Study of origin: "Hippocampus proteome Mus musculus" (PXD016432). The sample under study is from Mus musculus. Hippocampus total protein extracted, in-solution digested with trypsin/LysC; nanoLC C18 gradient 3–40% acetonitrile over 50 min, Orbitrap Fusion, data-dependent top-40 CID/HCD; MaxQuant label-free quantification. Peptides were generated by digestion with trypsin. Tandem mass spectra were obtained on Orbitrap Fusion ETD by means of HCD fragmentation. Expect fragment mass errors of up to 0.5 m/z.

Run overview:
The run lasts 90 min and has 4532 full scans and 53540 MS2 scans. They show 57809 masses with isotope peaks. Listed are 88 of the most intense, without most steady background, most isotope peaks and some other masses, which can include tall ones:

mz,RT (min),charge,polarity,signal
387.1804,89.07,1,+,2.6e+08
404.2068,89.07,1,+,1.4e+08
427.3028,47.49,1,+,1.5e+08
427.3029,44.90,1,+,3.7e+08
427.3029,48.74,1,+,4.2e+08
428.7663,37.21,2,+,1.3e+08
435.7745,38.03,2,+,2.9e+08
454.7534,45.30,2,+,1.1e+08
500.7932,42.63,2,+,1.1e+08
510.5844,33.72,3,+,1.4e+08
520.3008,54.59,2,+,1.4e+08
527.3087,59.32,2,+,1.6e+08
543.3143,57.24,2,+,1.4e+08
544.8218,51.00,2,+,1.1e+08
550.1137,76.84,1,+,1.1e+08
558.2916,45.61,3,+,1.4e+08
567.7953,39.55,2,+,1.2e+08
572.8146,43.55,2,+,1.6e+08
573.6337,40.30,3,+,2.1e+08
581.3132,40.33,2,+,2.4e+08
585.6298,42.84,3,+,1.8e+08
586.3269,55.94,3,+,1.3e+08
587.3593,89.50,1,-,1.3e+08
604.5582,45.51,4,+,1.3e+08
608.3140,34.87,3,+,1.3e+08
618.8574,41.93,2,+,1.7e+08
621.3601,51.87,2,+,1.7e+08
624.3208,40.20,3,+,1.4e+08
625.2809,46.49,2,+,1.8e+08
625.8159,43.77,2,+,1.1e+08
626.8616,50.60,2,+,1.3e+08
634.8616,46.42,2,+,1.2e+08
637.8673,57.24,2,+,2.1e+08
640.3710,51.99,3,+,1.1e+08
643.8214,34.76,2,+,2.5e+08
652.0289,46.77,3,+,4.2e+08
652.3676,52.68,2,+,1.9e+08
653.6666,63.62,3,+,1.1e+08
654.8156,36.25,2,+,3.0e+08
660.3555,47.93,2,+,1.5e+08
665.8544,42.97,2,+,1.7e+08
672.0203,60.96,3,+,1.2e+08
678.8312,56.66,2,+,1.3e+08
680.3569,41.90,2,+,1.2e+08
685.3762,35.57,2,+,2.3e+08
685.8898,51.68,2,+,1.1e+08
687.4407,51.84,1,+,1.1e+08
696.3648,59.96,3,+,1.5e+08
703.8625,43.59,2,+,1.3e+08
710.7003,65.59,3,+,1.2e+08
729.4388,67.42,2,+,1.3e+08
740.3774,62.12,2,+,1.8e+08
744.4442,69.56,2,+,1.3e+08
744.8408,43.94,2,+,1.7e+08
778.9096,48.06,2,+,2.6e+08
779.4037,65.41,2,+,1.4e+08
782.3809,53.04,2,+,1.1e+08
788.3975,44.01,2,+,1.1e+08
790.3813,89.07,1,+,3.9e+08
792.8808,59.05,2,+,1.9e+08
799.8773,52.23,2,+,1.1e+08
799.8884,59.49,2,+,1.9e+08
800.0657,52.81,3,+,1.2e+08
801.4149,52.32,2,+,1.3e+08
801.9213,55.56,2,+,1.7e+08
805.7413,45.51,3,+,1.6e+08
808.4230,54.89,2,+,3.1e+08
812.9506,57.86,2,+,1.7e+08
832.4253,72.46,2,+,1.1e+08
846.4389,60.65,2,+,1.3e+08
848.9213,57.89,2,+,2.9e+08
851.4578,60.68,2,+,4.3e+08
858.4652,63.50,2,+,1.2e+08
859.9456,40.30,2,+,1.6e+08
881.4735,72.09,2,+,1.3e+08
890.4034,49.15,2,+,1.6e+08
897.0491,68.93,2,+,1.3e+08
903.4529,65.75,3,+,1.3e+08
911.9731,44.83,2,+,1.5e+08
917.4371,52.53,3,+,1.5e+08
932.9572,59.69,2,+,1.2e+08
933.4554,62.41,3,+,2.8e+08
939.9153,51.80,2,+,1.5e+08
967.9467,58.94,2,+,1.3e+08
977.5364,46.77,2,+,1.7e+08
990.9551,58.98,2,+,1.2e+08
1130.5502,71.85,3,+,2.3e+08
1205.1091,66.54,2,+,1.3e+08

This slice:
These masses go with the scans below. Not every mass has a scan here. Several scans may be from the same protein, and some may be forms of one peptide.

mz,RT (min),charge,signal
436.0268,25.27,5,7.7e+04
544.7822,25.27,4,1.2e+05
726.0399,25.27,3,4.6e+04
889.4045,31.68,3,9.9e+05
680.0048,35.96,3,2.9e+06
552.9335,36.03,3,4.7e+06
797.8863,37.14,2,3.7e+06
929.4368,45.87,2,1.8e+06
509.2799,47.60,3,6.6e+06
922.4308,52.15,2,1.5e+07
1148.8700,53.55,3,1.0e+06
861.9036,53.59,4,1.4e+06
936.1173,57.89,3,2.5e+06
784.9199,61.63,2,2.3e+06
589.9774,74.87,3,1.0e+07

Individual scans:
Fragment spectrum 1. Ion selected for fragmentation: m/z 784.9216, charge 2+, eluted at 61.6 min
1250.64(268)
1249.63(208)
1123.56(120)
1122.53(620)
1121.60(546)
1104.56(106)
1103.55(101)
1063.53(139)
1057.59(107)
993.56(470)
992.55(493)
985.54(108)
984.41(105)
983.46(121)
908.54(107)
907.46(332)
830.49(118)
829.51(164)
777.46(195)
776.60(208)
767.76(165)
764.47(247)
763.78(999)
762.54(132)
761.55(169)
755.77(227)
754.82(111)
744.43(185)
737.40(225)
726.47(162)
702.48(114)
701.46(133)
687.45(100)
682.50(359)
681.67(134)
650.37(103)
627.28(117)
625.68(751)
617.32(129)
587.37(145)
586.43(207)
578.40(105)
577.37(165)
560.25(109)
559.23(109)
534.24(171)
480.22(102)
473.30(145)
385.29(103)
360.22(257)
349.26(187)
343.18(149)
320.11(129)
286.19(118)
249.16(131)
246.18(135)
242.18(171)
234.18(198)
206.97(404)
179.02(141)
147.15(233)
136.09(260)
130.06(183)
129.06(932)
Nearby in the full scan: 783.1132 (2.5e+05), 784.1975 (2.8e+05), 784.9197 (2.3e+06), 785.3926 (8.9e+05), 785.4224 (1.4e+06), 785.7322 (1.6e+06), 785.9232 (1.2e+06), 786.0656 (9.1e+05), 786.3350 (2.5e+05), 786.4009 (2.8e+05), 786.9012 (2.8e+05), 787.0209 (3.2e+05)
Peptide call: (+43.01)-YLKEYQDLLNVK
Chance of being right: 0.90
Next best: none
Interpreted peaks:
y1-H2O	129.06
Imm-Y	136.09
y1	147.15
a1	179.02
b1	206.97
y2	246.18
b2	320.11
y3-NH3	343.18
y3	360.22
y4	473.30
b4-H2O	559.23
b4-NH3	560.25
b4	577.37
y5	586.43
y10^2+	625.68
y6	701.46
y7	829.51
b7	983.46
y8	992.55
y9-H2O	1103.55
y9-NH3	1104.56
y9	1121.60
y10	1249.63

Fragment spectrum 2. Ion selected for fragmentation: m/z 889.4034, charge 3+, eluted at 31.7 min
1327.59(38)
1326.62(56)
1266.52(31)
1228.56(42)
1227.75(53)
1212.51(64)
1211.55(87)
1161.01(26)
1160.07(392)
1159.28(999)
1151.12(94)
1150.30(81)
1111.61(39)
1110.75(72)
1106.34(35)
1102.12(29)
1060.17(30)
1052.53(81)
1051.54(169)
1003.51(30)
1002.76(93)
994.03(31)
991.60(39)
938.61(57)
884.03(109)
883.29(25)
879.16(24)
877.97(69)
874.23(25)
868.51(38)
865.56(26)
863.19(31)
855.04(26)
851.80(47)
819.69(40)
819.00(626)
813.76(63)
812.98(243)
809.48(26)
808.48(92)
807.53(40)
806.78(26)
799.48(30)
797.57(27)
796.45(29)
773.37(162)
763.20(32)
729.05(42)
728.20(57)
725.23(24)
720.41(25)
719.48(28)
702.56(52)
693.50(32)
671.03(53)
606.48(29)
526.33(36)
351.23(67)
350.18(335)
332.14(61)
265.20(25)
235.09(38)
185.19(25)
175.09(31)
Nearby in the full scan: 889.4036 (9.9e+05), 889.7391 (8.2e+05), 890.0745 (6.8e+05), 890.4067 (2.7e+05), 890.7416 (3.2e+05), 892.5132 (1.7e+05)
Peptide call: LVHPTDKFC(+57.02)NKDC(+57.02)PGTAEEYER
Chance of being right: 0.99
Next best: none
Interpreted peaks:
y1	175.09
a2	185.19
b3	350.18
b3 M+1	351.23
y9^2+	526.33
b11^2+	671.03
y19^3+ or b7-H2O	773.37
y6	796.45
b13^2+	808.48
y20^3+	819.00
b8	938.61
y16^2+	1002.76
y9	1051.54
y9 M+1	1052.53
y17^2+	1060.17
y18^2+	1110.75
y19-H2O^2+	1150.30
y19^2+	1159.28
y10	1211.55
y20^2+	1227.75
y11	1326.62
y11 M+1	1327.59

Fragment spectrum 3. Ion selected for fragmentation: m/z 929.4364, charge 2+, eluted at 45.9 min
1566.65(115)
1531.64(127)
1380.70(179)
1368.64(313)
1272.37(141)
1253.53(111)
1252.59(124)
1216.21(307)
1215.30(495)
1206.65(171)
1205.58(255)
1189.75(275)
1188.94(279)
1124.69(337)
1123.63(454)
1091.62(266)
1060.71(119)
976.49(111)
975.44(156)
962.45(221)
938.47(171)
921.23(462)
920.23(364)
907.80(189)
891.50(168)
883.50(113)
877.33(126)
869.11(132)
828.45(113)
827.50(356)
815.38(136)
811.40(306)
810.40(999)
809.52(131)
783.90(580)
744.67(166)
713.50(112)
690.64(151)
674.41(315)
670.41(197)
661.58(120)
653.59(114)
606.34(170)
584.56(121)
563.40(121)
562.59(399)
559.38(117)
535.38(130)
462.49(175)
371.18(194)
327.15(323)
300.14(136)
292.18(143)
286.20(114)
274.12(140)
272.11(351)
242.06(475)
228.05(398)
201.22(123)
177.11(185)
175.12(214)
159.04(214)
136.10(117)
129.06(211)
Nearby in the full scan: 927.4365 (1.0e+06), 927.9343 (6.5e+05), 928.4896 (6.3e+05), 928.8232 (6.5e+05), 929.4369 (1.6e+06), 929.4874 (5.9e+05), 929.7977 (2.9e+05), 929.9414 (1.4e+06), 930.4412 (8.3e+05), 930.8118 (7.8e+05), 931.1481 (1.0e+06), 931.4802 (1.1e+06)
Peptide call: (+57.02)-FSWGAEGQKPGFGYGGR
Chance of being right: 0.85
Next best: none
Interpreted peaks:
Imm-Y	136.10
Imm-W	159.04
y1	175.12
a1	177.11
y3-NH3	272.11
b2-H2O	274.12
b2	292.18
b4	535.38
y11^2+	562.59
b5	606.34
y7	713.50
y15^2+	783.90
y8	810.40
y8 M+1	811.40
y16^2+	827.50
y9	938.47
y11	1123.63
y11 M+1	1124.69
y12	1252.59
y12 M+1	1253.53
y14	1380.70
y15	1566.65

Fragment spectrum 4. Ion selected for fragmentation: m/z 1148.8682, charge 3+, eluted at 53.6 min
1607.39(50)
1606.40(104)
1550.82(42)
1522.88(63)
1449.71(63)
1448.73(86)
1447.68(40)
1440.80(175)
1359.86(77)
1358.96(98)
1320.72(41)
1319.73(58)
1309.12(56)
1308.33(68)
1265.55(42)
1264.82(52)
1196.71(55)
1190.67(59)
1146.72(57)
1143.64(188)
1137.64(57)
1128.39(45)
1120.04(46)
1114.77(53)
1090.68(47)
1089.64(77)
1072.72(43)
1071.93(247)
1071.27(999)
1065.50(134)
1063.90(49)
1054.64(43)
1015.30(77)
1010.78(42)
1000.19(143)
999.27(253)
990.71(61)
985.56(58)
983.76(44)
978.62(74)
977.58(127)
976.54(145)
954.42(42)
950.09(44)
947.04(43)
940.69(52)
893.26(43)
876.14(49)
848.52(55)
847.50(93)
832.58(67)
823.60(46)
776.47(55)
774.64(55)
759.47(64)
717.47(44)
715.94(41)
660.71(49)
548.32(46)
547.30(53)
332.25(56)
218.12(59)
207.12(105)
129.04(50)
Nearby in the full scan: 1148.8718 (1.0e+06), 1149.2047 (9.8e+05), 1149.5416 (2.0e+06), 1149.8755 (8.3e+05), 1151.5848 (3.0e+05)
Peptide call: SFPAYYTSHVQEEQTEVEETIEATKAEEAK
Chance of being right: 0.99
Next best: none
Interpreted peaks:
y1-H2O	129.04
a2	207.12
y2	218.12
b3	332.25
y5	547.30
y7-NH3	759.47
y7	776.47
y8	847.50
y8 M+1	848.52
y9	976.54
b17^2+	999.27
y28^3+	1071.27
y10	1089.64
y10 M+1	1090.68
y20-H2O^2+	1137.64
y20^2+	1146.72
y11	1190.67
y22^2+	1264.82
y23^2+	1308.33
y12	1319.73
y12 M+1	1320.72
y24^2+	1358.96
y13	1448.73

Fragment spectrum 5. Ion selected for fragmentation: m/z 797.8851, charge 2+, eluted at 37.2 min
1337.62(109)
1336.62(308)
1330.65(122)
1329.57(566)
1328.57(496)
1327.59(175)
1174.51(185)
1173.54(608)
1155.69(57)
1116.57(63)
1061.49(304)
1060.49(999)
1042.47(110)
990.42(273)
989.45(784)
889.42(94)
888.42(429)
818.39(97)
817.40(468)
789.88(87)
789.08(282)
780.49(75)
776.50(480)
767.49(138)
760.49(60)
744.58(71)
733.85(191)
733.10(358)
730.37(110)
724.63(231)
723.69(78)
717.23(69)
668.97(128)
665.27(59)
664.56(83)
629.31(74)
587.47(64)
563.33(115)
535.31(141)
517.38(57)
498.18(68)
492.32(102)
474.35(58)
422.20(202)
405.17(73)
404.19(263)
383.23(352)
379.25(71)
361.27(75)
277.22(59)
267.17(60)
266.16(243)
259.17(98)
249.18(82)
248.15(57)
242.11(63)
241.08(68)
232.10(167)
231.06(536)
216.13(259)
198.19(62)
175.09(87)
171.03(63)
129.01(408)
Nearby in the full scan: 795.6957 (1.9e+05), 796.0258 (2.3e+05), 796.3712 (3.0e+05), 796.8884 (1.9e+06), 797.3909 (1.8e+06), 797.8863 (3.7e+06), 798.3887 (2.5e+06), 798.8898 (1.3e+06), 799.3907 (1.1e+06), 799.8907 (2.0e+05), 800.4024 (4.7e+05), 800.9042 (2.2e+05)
Peptide call: (+43.01)-SKYLATASTMDHAR
Chance of being right: 0.80
Next best: none
Interpreted peaks:
y1	175.09
a2	231.06
b2-H2O	241.08
b2	259.17
y3	383.23
b3-H2O	404.19
b3	422.20
y4	498.18
b4-H2O	517.38
b4	535.31
y11^2+	587.47
y5	629.31
y12^2+	668.97
y6	730.37
y13^2+	733.10
b7-H2O	760.49
precursor-H2O^2+	789.08
y7	817.40
y7 M+1	818.39
y8	888.42
y8 M+1	889.42
y9	989.45
y9 M+1	990.42
y10-H2O	1042.47
y10	1060.49
y10 M+1	1061.49
y11-H2O	1155.69
y11	1173.54
y11 M+1	1174.51
y12	1336.62
y12 M+1	1337.62

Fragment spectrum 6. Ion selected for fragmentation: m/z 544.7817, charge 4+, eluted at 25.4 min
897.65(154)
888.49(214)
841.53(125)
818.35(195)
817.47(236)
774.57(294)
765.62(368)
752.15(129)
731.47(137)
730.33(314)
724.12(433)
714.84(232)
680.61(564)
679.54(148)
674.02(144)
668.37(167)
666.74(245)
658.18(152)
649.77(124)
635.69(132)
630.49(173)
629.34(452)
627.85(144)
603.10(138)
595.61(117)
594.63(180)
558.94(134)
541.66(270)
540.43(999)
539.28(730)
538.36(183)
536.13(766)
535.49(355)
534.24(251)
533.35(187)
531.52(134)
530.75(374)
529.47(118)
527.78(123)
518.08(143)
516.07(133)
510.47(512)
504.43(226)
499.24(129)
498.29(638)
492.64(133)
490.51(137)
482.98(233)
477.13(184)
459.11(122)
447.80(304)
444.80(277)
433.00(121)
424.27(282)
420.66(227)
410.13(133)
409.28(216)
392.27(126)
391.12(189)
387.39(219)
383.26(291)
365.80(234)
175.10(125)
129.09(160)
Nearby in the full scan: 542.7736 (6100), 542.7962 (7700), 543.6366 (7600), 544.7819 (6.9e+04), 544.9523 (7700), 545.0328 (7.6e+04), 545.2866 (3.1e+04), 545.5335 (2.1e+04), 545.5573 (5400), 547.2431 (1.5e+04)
Peptide call: RPSQRSKYLATASTMDHAR
Chance of being right: 0.99
Next best: none
Interpreted peaks:
y1	175.10
y6^2+	365.80
y3	383.26
y7^2+	409.28
y8^2+	444.80
y4	498.29
y4 M+1	499.24
y10^2+	530.75
precursor-H2O^4+	540.43
b9^2+	558.94
b10^2+	594.63
y5	629.34
y5 M+1	630.49
b12^2+	680.61
b13^2+	724.12
y6	730.33
y6 M+1	731.47
b14-H2O^2+	765.62
b14^2+	774.57
y7	817.47
y8	888.49
b16^2+	897.65

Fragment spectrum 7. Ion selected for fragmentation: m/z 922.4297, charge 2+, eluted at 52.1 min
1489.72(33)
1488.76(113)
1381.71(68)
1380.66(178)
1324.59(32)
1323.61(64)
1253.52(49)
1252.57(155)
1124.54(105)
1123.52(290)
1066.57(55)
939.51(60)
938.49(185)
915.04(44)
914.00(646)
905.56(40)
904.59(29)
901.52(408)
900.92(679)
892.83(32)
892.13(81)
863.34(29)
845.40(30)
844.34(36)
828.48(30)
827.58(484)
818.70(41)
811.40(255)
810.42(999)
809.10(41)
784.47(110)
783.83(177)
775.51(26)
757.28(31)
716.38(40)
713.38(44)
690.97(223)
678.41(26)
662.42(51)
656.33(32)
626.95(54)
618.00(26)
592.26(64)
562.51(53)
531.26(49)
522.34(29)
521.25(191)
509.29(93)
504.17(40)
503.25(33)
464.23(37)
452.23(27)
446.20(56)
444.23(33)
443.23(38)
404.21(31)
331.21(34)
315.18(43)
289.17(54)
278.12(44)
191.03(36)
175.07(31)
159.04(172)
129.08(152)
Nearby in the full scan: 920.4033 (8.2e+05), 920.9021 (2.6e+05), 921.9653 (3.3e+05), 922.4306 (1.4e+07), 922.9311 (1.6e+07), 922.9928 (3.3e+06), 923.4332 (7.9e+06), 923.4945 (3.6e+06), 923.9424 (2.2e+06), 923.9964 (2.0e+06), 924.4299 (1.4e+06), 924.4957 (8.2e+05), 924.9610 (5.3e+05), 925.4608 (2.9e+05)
Relative to scan 3, this peptide measures about 14.01 Da lighter. The peaks in common include that scan's y8, y9, y11, y11^2+, y12, y14, y15^2+ and y16^2+. Moved by the same mass: that scan's b2 to 278.12, b4 to 521.25, b5 to 592.26.
Peptide call: (+43.01)-FSWGAEGQKPGFGYGGR
Chance of being right: 0.85
Next best: none
Interpreted peaks:
Imm-W	159.04
y1	175.07
b1	191.03
b2	278.12
y3	289.17
b3-H2O	446.20
y4	452.23
b3	464.23
b4-H2O	503.25
b4-NH3	504.17
y5	509.29
b4	521.25
b4 M+1	522.34
y11^2+	562.51
b5	592.26
y12^2+	626.95
y6	656.33
y13^2+	662.42
y14^2+	690.97
y7	713.38
y15^2+	783.83
y8	810.42
y8 M+1	811.40
y16^2+	827.58
y9	938.49
y9 M+1	939.51
y10	1066.57
y11	1123.52
y11 M+1	1124.54
y12	1252.57
y12 M+1	1253.52
y13	1323.61
y13 M+1	1324.59
y14	1380.66
y14 M+1	1381.71

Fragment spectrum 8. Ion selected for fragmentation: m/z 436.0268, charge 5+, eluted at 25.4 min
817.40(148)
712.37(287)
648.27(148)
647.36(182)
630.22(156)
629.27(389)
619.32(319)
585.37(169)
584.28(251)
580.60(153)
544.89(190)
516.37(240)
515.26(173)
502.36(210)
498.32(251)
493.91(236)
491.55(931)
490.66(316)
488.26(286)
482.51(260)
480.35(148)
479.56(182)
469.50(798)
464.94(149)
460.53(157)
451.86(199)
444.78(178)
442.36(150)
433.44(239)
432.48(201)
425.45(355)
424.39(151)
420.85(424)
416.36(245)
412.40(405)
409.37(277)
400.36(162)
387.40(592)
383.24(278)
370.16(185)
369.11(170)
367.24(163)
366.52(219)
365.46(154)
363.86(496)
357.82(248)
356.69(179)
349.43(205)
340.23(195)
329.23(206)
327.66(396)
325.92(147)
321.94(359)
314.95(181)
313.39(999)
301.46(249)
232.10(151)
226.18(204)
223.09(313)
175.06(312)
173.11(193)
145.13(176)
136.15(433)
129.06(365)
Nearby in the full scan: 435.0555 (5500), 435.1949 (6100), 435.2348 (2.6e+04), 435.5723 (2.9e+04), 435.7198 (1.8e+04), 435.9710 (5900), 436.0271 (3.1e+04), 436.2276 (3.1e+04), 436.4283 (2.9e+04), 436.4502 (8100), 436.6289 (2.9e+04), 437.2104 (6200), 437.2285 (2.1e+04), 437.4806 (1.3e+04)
Same neutral mass as scan 6, at another charge and at about the same time. Shared peaks include scan 6's y1, y3, y4, y5, y7 and y7^2+.
Peptide call: RPSQRSKYLATASTMDHAR
Chance of being right: 0.99
Next best: none
Interpreted peaks:
a1	129.06
Imm-Y	136.15
y1	175.06
a2	226.18
b5^2+	313.39
y3	383.24
y7^2+	409.37
b7^2+	420.85
precursor-H2O^5+	432.48
y4	498.32
b8^2+	502.36
y5	629.27
y5 M+1	630.22
b6	712.37
y7	817.40

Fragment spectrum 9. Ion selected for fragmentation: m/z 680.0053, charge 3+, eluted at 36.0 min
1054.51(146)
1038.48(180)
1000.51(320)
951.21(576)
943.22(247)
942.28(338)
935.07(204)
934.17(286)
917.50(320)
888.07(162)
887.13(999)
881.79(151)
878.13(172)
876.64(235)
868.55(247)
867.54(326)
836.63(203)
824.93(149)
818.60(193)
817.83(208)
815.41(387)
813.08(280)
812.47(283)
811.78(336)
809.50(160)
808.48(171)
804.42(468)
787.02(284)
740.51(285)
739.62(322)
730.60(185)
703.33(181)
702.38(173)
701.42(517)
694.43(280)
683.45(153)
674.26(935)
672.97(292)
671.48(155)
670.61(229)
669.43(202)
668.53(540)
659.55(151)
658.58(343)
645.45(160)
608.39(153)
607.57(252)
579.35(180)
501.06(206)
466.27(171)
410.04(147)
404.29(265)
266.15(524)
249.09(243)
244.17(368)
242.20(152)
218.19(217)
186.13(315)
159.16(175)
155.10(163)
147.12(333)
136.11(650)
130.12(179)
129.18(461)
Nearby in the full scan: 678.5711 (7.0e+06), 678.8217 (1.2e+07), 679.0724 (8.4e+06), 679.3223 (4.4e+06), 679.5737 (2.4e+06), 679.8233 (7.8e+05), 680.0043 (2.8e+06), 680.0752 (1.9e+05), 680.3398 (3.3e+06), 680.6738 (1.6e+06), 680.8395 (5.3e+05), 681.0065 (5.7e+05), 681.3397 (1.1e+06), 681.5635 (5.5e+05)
Peptide call: HQTVLDNTEGKNPAEWAK
Chance of being right: 0.99
Next best: none
Interpreted peaks:
y1-H2O	129.18
y1	147.12
Imm-W	159.16
y2	218.19
b2-NH3	249.09
b2	266.15
y3	404.29
b4	466.27
y9^2+	501.06
b5	579.35
y12^2+	672.97
precursor-H2O^3+	674.26
b6	694.43
y6	701.42
y6 M+1	702.38
y13^2+	730.60
y14^2+	787.02
b7	808.48
y7	815.41
b15^2+	817.83
y15^2+	836.63
y16-H2O^2+	878.13
y16^2+	887.13
y17^2+	951.21
y9	1000.51
b9	1038.48

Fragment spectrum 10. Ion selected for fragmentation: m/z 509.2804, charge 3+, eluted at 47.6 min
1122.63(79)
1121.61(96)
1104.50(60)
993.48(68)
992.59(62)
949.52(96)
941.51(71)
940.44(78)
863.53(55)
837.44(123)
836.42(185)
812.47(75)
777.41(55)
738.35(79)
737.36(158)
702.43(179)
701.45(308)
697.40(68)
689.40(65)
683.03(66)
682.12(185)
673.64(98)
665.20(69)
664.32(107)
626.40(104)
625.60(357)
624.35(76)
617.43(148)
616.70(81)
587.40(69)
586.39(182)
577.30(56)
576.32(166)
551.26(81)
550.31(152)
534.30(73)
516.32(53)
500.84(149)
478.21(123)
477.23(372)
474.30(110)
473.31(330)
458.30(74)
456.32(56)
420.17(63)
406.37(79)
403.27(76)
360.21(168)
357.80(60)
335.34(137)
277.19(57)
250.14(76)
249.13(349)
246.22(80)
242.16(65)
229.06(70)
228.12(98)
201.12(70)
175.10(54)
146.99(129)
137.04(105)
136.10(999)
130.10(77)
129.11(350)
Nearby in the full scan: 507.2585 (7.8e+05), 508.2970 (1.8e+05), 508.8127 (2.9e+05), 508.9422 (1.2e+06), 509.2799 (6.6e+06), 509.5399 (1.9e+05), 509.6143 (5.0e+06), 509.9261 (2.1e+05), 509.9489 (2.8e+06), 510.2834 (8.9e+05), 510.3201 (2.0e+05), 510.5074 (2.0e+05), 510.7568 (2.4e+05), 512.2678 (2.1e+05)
Compared with scan 1, this peptide measures about 43.01 Da lighter. Recurring here: scan 1's y2, y3, y4, y5, y6, y8, y9 and y10^2+. Shifted by that mass: that scan's b2 to 277.19, b4 to 534.30, b7 to 940.44.
Peptide call: YLKEYQDLLNVK
Chance of being right: 0.99
Next best: none
Interpreted peaks:
y1-H2O	129.11
Imm-Y	136.10
y1	146.99
y2-H2O	228.12
y2	246.22
a2	249.13
b2	277.19
y3	360.21
y7-H2O^2+	406.37
y4-NH3	456.32
y4	473.31
y4 M+1	474.30
b4-H2O	516.32
b4	534.30
y5	586.39
y5 M+1	587.40
y10^2+	625.60
y11^2+	682.12
b5	697.40
y6	701.45
y6 M+1	702.43
y7-NH3	812.47
b7	940.44
y8	992.59
y9	1121.61
y9 M+1	1122.63

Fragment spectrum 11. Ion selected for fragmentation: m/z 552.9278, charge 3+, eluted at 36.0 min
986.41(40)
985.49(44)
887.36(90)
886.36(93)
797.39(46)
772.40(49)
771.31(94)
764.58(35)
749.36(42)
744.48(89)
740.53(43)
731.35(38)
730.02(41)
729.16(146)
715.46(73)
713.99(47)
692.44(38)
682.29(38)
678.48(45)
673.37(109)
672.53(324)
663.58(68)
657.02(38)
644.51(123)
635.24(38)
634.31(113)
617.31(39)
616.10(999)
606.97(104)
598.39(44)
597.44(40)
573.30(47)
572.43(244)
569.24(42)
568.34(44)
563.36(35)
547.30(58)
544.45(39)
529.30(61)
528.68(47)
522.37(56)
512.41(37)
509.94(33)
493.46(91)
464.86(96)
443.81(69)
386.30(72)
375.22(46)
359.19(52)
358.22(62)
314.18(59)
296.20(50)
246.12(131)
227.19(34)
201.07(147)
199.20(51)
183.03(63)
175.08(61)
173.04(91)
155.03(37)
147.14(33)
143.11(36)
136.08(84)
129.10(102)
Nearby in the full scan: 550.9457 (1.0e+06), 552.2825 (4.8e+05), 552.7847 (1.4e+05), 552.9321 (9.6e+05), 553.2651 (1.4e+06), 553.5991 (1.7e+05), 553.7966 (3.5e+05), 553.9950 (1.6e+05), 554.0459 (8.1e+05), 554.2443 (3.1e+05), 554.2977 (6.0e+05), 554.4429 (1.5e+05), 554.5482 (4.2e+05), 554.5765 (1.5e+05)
Peptide call: KPVDQYEDC(+57.02)YLAR
Chance of being right: 0.90
Next best: EALLSSAVDHGSDEAR, probability 0.05
Interpreted peaks (best match):
Imm-Y	136.08
y1	175.08
y2	246.12
y4	522.37
y5	682.29
b6	731.35
y6	797.39

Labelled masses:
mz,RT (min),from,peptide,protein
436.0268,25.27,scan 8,RPSQRSKYLATASTMDHAR,Mbp (or a close relative)
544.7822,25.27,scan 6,RPSQRSKYLATASTMDHAR,Mbp (or a close relative)
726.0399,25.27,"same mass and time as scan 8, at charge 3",RPSQRSKYLATASTMDHAR,Mbp (or a close relative)
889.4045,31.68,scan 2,LVHPTDKFC(+57.02)NKDC(+57.02)PGTAEEYER,Cyfip2
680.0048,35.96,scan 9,HQTVLDNTEGKNPAEWAK,Tf
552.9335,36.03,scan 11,KPVDQYEDC(+57.02)YLAR,Tf
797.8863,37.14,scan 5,(+43.01)-SKYLATASTMDHAR (uncertain),"Mbp (or a close relative), if the peptide is right"
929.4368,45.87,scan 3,(+57.02)-FSWGAEGQKPGFGYGGR,Mbp (or a close relative)
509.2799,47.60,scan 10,YLKEYQDLLNVK,Nefl
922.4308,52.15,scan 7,(+43.01)-FSWGAEGQKPGFGYGGR,Mbp (or a close relative)
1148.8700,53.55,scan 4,SFPAYYTSHVQEEQTEVEETIEATKAEEAK,Nefl
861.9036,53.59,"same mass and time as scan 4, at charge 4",SFPAYYTSHVQEEQTEVEETIEATKAEEAK,Nefl
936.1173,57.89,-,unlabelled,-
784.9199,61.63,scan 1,(+43.01)-YLKEYQDLLNVK,Nefl
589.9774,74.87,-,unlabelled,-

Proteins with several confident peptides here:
- Scans 1, 4 and 10: 2 peptides of Neurofilament light polypeptide (Nefl, P08551). These scans cover residues 369-380 and 439-468 of its 543 residues.
- Scans 3, 6, 7 and 8: 2 peptides of Isoform 4 of Myelin basic protein (Mbp, P04370-4). These scans cover residues 6-24 and 138-154 of its 195 residues. Each could also come from a close relative. Scan 5 may belong here too.
- Scans 9 and 11: 2 peptides of Serotransferrin (Tf, Q921I1). These scans cover residues 252-264 and 555-572 of its 697 residues.